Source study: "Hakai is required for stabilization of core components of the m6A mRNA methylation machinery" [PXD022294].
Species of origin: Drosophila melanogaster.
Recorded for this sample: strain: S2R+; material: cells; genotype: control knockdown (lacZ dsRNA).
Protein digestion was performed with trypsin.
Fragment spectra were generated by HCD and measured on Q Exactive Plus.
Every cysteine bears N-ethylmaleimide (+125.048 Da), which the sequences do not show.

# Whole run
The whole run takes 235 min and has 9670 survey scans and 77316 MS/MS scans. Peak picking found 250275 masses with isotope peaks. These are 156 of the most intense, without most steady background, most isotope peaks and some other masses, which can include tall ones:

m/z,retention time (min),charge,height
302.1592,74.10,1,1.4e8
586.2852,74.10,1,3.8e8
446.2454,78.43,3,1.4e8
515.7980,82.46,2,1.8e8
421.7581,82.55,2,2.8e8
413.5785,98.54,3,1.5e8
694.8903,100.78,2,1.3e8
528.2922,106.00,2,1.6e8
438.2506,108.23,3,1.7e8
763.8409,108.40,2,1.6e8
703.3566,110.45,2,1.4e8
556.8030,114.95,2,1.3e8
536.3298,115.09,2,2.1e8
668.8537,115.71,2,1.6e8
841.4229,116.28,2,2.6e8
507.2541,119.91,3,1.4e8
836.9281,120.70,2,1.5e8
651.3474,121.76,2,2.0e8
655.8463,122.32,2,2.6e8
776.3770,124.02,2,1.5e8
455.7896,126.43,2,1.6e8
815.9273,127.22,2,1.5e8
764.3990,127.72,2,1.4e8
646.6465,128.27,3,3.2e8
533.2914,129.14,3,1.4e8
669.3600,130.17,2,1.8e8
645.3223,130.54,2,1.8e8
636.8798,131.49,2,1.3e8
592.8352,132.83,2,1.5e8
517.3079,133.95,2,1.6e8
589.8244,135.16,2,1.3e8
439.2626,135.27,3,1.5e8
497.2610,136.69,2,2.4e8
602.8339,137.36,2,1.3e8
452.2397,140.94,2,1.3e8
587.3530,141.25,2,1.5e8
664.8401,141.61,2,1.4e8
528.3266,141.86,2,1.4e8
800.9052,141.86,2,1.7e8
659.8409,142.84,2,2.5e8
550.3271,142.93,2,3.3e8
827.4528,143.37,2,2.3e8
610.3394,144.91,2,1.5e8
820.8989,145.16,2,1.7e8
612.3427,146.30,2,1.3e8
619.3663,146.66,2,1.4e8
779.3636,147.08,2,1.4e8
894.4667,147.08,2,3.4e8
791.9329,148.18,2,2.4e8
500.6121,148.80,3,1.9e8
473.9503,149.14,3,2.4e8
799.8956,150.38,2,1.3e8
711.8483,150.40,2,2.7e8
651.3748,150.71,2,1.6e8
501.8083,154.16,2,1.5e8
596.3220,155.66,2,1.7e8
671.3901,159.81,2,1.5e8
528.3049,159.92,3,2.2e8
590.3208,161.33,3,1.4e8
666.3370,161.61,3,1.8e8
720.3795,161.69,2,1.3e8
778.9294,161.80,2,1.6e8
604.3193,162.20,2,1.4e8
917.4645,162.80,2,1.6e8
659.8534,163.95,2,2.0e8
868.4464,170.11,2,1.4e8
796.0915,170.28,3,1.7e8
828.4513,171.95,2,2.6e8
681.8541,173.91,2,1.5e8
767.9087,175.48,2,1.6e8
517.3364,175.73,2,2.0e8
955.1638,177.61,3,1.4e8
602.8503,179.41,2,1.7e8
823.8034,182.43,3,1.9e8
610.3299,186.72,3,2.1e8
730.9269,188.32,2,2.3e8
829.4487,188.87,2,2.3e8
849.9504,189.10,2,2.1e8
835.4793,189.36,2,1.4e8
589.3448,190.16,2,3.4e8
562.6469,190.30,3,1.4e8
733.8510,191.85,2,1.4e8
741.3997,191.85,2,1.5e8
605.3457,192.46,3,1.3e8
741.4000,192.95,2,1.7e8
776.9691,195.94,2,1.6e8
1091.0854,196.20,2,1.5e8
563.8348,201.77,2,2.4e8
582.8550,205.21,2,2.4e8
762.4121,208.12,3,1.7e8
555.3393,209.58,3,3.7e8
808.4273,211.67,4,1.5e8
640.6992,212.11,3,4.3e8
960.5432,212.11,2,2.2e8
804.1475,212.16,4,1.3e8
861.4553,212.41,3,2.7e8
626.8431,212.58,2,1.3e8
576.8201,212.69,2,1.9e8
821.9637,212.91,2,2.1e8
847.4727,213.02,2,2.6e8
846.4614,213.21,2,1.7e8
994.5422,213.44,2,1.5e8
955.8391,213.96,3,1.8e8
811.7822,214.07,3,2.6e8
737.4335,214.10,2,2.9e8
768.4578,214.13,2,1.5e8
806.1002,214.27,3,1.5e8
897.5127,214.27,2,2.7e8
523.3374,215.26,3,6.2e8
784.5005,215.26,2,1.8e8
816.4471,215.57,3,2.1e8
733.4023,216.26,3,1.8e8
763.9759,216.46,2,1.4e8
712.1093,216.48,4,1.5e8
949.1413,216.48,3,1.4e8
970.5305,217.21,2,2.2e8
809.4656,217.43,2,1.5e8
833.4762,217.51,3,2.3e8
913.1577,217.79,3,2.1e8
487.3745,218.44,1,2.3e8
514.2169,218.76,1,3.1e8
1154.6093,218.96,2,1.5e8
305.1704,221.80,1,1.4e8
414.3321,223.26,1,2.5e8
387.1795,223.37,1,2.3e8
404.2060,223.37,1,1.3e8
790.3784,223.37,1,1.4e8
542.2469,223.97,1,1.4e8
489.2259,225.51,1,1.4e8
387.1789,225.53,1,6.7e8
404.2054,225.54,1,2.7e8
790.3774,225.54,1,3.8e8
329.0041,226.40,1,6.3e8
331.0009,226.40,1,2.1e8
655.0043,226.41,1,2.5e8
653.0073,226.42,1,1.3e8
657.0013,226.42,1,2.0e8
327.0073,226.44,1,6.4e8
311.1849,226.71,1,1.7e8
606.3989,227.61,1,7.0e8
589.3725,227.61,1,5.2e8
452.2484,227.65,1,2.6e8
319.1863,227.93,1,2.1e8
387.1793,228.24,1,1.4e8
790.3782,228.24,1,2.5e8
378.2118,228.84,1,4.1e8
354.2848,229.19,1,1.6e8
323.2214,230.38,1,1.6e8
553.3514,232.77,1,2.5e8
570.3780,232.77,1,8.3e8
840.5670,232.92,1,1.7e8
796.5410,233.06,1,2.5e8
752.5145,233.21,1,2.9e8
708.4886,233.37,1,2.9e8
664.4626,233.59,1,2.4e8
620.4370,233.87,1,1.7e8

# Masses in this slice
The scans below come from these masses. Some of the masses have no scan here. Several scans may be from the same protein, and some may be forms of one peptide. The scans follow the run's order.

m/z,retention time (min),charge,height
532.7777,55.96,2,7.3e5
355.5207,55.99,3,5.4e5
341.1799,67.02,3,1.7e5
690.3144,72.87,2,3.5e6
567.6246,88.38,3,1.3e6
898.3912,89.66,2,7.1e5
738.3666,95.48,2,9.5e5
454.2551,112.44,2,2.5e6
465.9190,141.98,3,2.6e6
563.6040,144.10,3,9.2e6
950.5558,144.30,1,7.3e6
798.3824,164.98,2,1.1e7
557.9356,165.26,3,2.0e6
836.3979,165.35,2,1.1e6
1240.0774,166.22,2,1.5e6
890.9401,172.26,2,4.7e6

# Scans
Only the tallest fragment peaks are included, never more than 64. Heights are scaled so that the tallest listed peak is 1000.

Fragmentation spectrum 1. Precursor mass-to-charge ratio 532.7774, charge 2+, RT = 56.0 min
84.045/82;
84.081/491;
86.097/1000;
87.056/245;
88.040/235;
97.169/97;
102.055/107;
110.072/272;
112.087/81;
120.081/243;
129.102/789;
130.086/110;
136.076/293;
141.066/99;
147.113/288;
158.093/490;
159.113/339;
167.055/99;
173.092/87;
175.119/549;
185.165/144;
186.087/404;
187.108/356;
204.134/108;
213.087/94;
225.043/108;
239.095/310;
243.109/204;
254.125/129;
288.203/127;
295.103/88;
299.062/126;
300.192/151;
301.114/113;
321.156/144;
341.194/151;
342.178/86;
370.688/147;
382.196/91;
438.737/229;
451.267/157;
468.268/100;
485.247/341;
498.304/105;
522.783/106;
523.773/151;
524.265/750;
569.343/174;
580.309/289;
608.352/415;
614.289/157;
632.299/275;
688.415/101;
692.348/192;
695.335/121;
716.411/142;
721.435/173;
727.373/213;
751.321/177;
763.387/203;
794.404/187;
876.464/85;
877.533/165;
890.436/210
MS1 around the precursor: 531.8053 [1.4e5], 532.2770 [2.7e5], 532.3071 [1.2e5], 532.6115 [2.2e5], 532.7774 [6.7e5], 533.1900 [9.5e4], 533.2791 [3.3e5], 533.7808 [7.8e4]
Marked peaks: imm. L/I = 86.097; parent-NH3^2+ = 524.265; y1 = 175.119; y1-NH3 = 158.093; b4 = 485.247; imm. Y = 136.076; y4 = 580.309; a1 = 87.056; imm. D = 88.040; b6 = 727.373; b7 = 890.436; y6 = 794.404; b5 = 614.289; y3 = 451.267; parent-H2O^2+ = 523.773; y2-NH3 = 321.156; b2-NH3 = 254.125; y5 = 695.335; imm. E = 102.055; imm. E-H2O = 84.045; imm. R-NH3 = 112.087
Assignment: NRVDELYR, confident, 99%
Likely interfering peptide: RLEVAFKDNNSSSK (3+), giving y1 = 147.113; b4 = 498.304; b5 = 569.343; b6 = 716.411; y7 = 751.321

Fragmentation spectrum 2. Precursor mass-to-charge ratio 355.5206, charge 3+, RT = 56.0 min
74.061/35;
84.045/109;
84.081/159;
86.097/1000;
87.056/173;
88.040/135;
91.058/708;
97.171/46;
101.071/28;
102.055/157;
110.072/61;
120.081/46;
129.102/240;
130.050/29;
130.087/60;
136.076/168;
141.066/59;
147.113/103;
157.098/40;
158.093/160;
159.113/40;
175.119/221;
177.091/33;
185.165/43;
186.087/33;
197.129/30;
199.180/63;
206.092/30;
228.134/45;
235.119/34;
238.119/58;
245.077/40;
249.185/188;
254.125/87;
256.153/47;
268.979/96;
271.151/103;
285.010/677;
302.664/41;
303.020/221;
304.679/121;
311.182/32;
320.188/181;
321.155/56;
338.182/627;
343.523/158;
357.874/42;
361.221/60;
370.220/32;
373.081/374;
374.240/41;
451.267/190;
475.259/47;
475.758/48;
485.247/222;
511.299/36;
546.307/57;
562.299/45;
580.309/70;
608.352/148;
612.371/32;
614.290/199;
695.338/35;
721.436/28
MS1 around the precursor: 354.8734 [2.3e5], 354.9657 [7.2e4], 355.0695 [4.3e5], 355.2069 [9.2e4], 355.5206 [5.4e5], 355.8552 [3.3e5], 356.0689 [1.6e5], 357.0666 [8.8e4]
Same neutral mass as scan 1, at another charge and at about the same time. The peaks in common include that scan's b4, b5, y1, y3, y4 and y5.
Marked peaks: imm. L/I = 86.097; y2 = 338.182; b4 = 485.247; y1 = 175.119; b5 = 614.290; y3 = 451.267; a1 = 87.056; imm. Y = 136.076; y1-NH3 = 158.093; imm. E = 102.055; imm. D = 88.040; imm. E-H2O = 84.045; b2 = 271.151; b2-NH3 = 254.125; y4 = 580.309; y2-NH3 = 321.155; y7^2+ = 475.758; y4-H2O = 562.299; int. DE = 245.077; y5 = 695.338; b3 = 370.220
Assignment: NRVDELYR, confident, 99%

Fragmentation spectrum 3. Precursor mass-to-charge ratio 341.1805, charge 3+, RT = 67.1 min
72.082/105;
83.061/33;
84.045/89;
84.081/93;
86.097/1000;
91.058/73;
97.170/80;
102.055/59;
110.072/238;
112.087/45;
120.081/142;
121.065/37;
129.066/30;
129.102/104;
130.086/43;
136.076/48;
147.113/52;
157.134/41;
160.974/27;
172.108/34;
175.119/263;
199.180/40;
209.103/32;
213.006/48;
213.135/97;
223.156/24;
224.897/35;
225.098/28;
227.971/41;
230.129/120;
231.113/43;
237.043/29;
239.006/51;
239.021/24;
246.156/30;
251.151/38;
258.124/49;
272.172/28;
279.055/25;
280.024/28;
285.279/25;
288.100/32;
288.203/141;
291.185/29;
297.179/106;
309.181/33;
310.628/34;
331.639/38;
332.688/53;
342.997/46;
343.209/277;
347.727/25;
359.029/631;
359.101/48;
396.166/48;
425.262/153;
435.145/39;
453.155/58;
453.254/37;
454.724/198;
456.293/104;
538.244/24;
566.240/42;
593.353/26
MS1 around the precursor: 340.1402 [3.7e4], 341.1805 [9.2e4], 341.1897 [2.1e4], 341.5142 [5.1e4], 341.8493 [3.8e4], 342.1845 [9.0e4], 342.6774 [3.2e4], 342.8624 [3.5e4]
Marked peaks: imm. L/I = 86.097; y3 = 343.209; y1 = 175.119; imm. H = 110.072; y7^2+ = 454.724; y5^2+ = 297.179; y4 = 456.293; int. CSH = 453.155; imm. R-NH3 = 112.087; b4 = 566.240; int. CSH-H2O = 435.145; int. HL = 251.151; y3^2+ = 172.108; y2 = 246.156; int. SH = 225.098; y5 = 593.353; int. HL-CO = 223.156; a4 = 538.244
Assignment: LCSHLPAR, confident, 99%

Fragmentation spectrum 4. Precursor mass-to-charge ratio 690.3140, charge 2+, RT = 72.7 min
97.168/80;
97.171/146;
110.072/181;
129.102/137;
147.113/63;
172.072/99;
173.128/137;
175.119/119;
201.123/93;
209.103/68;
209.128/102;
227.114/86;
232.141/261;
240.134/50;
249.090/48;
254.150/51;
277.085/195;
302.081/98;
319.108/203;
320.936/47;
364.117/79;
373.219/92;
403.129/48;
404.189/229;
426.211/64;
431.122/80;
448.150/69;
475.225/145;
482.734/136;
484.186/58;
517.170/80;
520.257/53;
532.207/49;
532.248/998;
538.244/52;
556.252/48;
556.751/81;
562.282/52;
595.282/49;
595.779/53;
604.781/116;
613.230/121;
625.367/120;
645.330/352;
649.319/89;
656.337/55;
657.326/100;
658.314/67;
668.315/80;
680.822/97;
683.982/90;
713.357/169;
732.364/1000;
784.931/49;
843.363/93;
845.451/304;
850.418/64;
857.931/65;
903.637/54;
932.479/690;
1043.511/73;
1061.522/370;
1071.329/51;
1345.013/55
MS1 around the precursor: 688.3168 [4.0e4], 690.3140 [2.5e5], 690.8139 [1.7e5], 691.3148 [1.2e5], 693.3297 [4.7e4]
Marked peaks: y8 = 732.364; y6 = 532.248; y10 = 932.479; y11 = 1061.522; y7 = 645.330; y9 = 845.451; y2 = 232.141; y4 = 404.189; b3 = 319.108; int. M(ox)E = 277.085; y5 = 475.225; int. SL-CO = 173.128; y1 = 175.119; y12^2+ = 604.781; b2 = 172.072; b3-NH3 = 302.081; int. SL = 201.123; b4-NH3 = 431.122; b5-H2O = 517.170; int. M(ox)ES = 364.117; y11-H2O = 1043.511; b4 = 448.150; parent-CH4SO^2+ = 658.314; y12-H2O^2+ = 595.779; int. M(ox)E-CO = 249.090
Assignment: GNM(ox)ESLSIGAGDGR, confident, 99%

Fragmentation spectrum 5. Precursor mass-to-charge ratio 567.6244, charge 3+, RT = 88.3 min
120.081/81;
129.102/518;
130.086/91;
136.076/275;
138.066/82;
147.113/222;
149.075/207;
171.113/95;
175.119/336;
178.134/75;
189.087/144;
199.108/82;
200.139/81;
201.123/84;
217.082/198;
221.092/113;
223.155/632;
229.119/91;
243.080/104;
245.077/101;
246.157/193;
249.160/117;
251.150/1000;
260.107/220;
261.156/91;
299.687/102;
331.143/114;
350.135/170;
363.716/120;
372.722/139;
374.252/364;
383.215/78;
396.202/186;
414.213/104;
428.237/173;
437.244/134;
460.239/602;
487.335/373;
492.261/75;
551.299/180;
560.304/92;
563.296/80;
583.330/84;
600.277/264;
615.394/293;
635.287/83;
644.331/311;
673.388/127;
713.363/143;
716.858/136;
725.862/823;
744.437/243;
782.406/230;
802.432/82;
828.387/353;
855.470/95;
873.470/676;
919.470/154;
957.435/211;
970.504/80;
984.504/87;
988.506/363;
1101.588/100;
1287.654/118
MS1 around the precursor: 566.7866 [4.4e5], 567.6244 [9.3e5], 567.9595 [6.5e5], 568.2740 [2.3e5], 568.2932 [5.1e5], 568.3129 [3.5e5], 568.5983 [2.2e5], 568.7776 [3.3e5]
Marked peaks: b2 = 251.150; y12^2+ = 725.862; a2 = 223.155; y4 = 487.335; y3 = 374.252; y8 = 988.506; b7 = 828.387; y1 = 175.119; y11^2+ = 644.331; y5 = 615.394; imm. Y = 136.076; b5 = 600.277; y6 = 744.437; y13^2+ = 782.406; b8 = 957.435; int. DE-CO = 217.082; y2 = 246.157; b3-H2O = 396.202; y9^2+ = 551.299; y7-H2O^2+ = 428.237; int. YGE = 350.135; b6 = 713.363; y6^2+ = 372.722; y12-H2O^2+ = 716.858; y7^2+ = 437.244; y6-H2O^2+ = 363.716; y11 = 1287.654; int. YG = 221.092; b3 = 414.213; y5-NH3^2+ = 299.687; int. DE = 245.077; y9 = 1101.588; y7-H2O = 855.470; int. LD = 229.119; int. LD-CO = 201.123; int. KA = 200.139; y8-H2O = 970.504
Assignment: HLYGELDEEQIKAR, confident, 99%

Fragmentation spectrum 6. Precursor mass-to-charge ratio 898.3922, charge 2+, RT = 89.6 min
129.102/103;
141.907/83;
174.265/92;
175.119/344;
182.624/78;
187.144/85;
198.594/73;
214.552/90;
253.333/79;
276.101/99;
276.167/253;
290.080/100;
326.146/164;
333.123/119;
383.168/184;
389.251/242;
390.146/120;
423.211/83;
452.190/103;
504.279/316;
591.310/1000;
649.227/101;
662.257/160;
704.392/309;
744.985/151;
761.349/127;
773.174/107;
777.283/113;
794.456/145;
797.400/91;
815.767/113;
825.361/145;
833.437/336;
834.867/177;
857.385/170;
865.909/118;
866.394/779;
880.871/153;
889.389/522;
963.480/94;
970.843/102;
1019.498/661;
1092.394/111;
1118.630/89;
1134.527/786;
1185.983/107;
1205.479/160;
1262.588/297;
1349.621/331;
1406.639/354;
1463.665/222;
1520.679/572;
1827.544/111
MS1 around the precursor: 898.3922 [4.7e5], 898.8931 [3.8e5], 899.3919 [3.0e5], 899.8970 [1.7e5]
Marked peaks: y5 = 591.310; y10 = 1134.527; parent-CH4SO^2+ = 866.394; y9 = 1019.498; y15 = 1520.679; parent-H2O^2+ = 889.389; y13 = 1406.639; y1 = 175.119; y7 = 833.437; y12 = 1349.621; y4 = 504.279; y6 = 704.392; y11 = 1262.588; y2 = 276.167; y3 = 389.251; y14 = 1463.665; b6-CH4SO = 383.168; b5-CH4SO = 326.146; b13 = 1205.479; b8 = 662.257; y16-H2O^2+ = 825.361; b5 = 390.146; b4 = 333.123; b9 = 777.283; b12 = 1092.394; b3 = 276.101
Assignment: AGM(ox)GGGSQDGEEISDLTR, confident, 99%

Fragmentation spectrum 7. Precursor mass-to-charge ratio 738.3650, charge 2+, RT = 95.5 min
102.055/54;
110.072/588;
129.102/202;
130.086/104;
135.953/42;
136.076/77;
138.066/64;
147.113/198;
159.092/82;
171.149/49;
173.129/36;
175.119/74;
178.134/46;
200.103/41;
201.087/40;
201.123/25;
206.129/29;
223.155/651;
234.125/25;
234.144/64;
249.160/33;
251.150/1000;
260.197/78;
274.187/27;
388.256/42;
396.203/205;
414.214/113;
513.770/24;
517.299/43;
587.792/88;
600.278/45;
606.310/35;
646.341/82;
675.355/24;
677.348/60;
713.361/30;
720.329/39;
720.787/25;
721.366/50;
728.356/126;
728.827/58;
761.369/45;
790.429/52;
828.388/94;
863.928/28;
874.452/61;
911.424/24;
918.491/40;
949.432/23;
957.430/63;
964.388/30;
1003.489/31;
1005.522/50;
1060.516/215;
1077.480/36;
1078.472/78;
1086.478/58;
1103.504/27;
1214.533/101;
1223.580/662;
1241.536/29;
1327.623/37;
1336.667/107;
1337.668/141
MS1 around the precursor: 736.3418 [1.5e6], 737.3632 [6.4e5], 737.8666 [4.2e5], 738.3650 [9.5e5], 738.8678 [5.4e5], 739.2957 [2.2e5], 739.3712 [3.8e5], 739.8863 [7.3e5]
Marked peaks: b2 = 251.150; y10 = 1223.580; a2 = 223.155; imm. H = 110.072; y9 = 1060.516; b3-H2O = 396.203; y1-H2O = 129.102; y1 = 147.113; y11 13C = 1337.668; parent-H2O^2+ = 728.356; b3 = 414.214; y11 = 1336.667; y1-NH3 = 130.086; b10 = 1214.533; b7 = 828.388; y5 = 646.341; y2 = 260.197; imm. Y = 136.076; b8 = 957.430; y7 = 874.452; b9 = 1086.478; imm. E = 102.055; y6 = 761.369; b5 = 600.278; y4 = 517.299; y3 = 388.256; b11 = 1327.623; y8 = 1003.489; b6 = 713.361
Assignment: HLYGELDEEQIK via the M+2 peak, confident, 99%

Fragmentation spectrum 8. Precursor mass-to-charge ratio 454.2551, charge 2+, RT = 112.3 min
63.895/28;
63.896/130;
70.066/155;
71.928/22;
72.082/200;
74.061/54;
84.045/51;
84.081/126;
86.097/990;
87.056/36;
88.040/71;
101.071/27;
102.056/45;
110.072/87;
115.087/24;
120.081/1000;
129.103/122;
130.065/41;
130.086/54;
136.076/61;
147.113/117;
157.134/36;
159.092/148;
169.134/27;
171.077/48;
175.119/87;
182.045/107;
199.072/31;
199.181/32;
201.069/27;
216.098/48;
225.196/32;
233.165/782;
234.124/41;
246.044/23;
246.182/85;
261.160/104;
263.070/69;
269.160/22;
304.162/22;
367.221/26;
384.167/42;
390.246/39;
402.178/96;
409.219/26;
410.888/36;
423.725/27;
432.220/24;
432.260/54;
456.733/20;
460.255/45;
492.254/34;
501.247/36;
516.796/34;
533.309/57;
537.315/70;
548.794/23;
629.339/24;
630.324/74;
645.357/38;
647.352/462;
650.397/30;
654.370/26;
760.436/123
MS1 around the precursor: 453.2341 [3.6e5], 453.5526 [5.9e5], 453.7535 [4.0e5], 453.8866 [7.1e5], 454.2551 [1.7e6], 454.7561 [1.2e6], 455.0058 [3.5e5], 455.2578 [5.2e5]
Marked peaks: imm. F = 120.081; imm. L/I = 86.097; a2 = 233.165; y5 = 647.352; imm. V = 72.082; imm. W = 159.092; imm. K-NH3 = 84.081; y6 = 760.436; y1-H2O = 129.103; y1 = 147.113; b2 = 261.160; int. NTW = 402.178; y2 = 246.182; y5-NH3 = 630.324; y4 = 533.309; imm. T = 74.061; y3 = 432.260; y1-NH3 = 130.086; int. NT = 216.098; int. NTW-H2O = 384.167; int. NTWV = 501.247; imm. N = 87.056; y5-H2O = 629.339
Assignment: FINTWVK, confident, 99%

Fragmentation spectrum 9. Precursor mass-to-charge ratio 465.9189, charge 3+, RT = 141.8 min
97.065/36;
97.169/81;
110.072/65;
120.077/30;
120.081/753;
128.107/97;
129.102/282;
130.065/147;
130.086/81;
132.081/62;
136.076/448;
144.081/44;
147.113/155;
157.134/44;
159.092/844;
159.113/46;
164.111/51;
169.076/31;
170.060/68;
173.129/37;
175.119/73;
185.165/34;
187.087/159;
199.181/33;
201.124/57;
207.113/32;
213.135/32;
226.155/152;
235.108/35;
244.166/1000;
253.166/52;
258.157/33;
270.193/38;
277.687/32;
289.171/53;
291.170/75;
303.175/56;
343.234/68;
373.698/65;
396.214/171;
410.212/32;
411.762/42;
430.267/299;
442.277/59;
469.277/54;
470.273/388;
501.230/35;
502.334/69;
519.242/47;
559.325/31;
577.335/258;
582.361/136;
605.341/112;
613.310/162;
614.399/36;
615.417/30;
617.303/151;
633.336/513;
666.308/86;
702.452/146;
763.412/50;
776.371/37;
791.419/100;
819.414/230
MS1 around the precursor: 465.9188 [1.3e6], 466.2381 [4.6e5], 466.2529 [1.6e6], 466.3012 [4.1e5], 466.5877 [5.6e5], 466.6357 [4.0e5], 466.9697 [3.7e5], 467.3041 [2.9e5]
Marked peaks: y2 = 244.166; imm. W = 159.092; imm. F = 120.081; b5 = 633.336; imm. Y = 136.076; b4 = 470.273; y4 = 430.267; y1-H2O = 129.102; y5 = 577.335; b6 = 819.414; y1 = 147.113; y2-H2O = 226.155; a5 = 605.341; a6 = 791.419; y1-NH3 = 130.086; y3 = 343.234; y6-NH3^2+ = 373.698; a4 = 442.277; y5^2+ = 289.171; b2-NH3 = 253.166; y6 = 763.412; b2 = 270.193; int. FS = 235.108; int. FS-CO = 207.113; b6^2+ = 410.212; y5-H2O = 559.325
Assignment: LRAEYWFSVPK, confident, 99%

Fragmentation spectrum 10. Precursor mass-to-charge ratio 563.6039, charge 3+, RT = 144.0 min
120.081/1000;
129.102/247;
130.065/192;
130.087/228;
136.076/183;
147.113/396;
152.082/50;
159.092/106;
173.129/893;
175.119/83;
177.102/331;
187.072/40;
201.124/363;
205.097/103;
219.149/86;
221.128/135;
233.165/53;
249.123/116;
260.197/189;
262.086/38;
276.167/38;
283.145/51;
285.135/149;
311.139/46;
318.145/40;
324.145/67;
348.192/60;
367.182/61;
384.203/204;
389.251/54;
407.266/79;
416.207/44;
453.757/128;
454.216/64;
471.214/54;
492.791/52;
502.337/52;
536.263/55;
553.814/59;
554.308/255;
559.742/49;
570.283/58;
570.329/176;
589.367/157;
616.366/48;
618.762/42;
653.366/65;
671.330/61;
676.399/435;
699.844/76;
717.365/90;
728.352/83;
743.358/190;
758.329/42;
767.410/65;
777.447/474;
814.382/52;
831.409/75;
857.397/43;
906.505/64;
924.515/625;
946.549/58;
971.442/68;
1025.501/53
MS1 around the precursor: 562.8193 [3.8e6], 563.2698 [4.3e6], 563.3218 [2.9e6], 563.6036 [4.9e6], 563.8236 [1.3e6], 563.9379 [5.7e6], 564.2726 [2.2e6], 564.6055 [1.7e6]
Marked peaks: imm. F = 120.081; y1 = 147.113; y1-H2O = 129.102; y1-NH3 = 130.087; b3 = 384.203; y2 = 260.197; imm. Y = 136.076; y4 = 570.329; imm. W = 159.092; y5 = 717.365; a2 = 219.149; b6 = 728.352; y3 = 407.266; y6 = 831.409; b8 = 971.442; y5-CH4SO = 653.366; y6-CH4SO = 767.410; b5 = 671.330; b4 = 570.283; int. FHW = 471.214; y6-NH3 = 814.382; b9^2+ = 559.742; y6^2+ = 416.207; b7 = 857.397
Assignment: VFHWTGENM(ox)YFIK via the M+1 peak, confident, 99%

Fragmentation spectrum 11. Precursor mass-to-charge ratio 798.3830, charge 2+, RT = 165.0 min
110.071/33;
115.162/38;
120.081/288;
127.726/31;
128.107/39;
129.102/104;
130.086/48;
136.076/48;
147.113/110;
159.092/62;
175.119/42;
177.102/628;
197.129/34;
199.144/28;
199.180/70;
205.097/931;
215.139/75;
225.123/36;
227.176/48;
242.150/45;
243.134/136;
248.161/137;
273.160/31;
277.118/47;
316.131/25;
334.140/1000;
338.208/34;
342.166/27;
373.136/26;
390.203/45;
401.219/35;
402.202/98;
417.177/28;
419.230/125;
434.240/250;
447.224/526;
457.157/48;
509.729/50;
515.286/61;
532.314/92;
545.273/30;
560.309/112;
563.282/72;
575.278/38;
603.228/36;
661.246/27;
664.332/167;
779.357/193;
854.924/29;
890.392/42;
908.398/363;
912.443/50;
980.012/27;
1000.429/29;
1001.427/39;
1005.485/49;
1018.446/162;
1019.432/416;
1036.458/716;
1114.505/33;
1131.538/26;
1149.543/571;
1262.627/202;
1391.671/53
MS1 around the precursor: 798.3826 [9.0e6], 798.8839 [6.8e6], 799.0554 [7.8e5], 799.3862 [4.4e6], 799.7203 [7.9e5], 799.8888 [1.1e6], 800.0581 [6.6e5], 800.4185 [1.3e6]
Marked peaks: b3 = 334.140; b2 = 205.097; y8 = 1036.458; a2 = 177.102; y9 = 1149.543; b4 = 447.224; y8-NH3 = 1019.432; y7 = 908.398; imm. F = 120.081; y3 = 434.240; y10 = 1262.627; y6 = 779.357; y5 = 664.332; y8-H2O = 1018.446; y2 = 248.161; int. EL = 243.134; a4 = 419.230; b5 = 560.309; y1 = 147.113; y1-H2O = 129.102; a5 = 532.314; int. EL-CO = 215.139; y4 = 563.282; int. LI-CO = 199.180; imm. W = 159.092; y11 = 1391.671; y8-H2O^2+ = 509.729; y1-NH3 = 130.086; int. LI = 227.176; int. FE = 277.118; int. IQ = 242.150; int. FEL = 390.203; y7-H2O = 890.392; y9^2+ = 575.278; int. EL-H2O = 225.123; y4-H2O = 545.273; int. TEW = 417.177; y9-H2O = 1131.538; int. QED = 373.136; b3-H2O = 316.131
Assignment: GFELIQEDTEWTK, confident, 99%

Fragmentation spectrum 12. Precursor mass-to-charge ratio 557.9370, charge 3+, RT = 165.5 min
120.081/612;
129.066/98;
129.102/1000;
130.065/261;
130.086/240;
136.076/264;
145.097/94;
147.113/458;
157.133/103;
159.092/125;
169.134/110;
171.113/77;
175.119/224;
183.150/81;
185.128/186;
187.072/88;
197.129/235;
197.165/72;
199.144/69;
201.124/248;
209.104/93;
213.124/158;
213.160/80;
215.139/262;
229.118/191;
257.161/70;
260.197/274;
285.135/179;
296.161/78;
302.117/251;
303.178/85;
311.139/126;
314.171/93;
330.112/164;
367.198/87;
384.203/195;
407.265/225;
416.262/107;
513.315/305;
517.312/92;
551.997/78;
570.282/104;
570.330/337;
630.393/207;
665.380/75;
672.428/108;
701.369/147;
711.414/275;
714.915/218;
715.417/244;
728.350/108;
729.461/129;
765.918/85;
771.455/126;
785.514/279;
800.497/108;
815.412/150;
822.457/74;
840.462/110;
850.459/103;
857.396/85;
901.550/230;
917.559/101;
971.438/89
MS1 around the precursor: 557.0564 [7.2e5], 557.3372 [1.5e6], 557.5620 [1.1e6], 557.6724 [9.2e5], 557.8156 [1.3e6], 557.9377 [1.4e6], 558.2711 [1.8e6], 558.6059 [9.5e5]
Marked peaks: y1-H2O = 129.102; imm. F = 120.081; y1 = 147.113; y4 = 570.330; y2 = 260.197; imm. Y = 136.076; y1-NH3 = 130.086; y3 = 407.265; b3 = 384.203; y6 = 815.412; y5 = 701.369; imm. W = 159.092; b6 = 728.350; b4 = 570.282; b8 = 971.438; b7 = 857.396
Assignment: VFHWTGENMYFIK, confident, 99%

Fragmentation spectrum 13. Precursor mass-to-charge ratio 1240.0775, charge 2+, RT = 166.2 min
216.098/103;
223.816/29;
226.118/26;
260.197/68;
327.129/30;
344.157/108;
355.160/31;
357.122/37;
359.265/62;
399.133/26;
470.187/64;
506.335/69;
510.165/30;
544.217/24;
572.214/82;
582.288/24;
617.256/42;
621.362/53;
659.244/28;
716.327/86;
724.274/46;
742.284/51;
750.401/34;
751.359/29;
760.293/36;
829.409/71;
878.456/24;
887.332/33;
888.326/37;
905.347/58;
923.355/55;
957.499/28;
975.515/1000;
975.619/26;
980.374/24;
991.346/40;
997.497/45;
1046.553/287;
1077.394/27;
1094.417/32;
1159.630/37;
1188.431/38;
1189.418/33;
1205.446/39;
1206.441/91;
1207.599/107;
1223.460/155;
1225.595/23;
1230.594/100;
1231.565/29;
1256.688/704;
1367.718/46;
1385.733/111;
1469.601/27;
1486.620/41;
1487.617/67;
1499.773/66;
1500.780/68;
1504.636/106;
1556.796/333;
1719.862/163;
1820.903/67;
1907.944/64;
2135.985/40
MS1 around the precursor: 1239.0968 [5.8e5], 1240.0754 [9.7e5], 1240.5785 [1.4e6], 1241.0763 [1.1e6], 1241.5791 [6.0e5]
Marked peaks: y8 = 975.515; y11 = 1256.688; y14 = 1556.796; y9 = 1046.553; y15 = 1719.862; b10 = 1223.460; y12 = 1385.733; b3 = 344.157; b13 = 1504.636; b2 = 216.098; b10-NH3 = 1206.441; int. PQEDFV = 716.327; b4 = 572.214; y4 = 506.335; y2 = 260.197; y13 13C = 1500.780; y16 = 1820.903; b13-NH3 = 1487.617; y13 = 1499.773; y17 = 1907.944; int. PQED = 470.187; y3 = 359.265; b7-H2O = 905.347; b7 = 923.355; y5 = 621.362; b6-H2O = 742.284; y12-H2O = 1367.718; int. PQEDF = 617.256; b13-H2O = 1486.620; y18 = 2135.985; b10-H2O = 1205.446; int. QC = 357.122; y10 = 1159.630; b6 = 760.293; y6 = 750.401; b9 = 1094.417; int. PQE = 355.160; b3-NH3 = 327.129; parent-NH3^2+ = 1231.565; b5 = 659.244; y8-H2O = 957.499; b9-NH3 = 1077.394; int. PQ = 226.118; b8 = 980.374; a4 = 544.217; y7 = 878.456
Assignment: SQQCSTYGNEPLAPQEDFVIK, confident, 99%

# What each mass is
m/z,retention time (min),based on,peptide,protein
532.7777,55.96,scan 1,NRVDELYR,mtd
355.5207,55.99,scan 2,NRVDELYR,mtd
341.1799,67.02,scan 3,LCSHLPAR,mtd
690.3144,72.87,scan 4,GNM(ox)ESLSIGAGDGR,mtd
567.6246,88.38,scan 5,HLYGELDEEQIKAR,mtd
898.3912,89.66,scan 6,AGM(ox)GGGSQDGEEISDLTR,mtd
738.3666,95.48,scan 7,HLYGELDEEQIK via the M+2 peak,mtd
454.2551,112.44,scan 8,FINTWVK,mtd
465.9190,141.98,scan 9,LRAEYWFSVPK,mtd
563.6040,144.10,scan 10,VFHWTGENM(ox)YFIK via the M+1 peak,mtd
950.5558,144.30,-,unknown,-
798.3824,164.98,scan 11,GFELIQEDTEWTK,mtd
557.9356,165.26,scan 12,VFHWTGENMYFIK,mtd
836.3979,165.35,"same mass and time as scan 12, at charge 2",VFHWTGENMYFIK,mtd
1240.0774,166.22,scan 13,SQQCSTYGNEPLAPQEDFVIK,mtd
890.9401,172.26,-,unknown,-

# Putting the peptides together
- Scans 1, 2, 3, 4, 5, 6, 7, 8, 9, 10, 11, 12 and 13: 11 peptides of Oxidation resistance protein 1 (mtd, A0A0B4K620). These scans cover residues 1040-1092, 1098-1115, 1193-1200, 1276-1302 and 1316-1336 of its 1344 residues.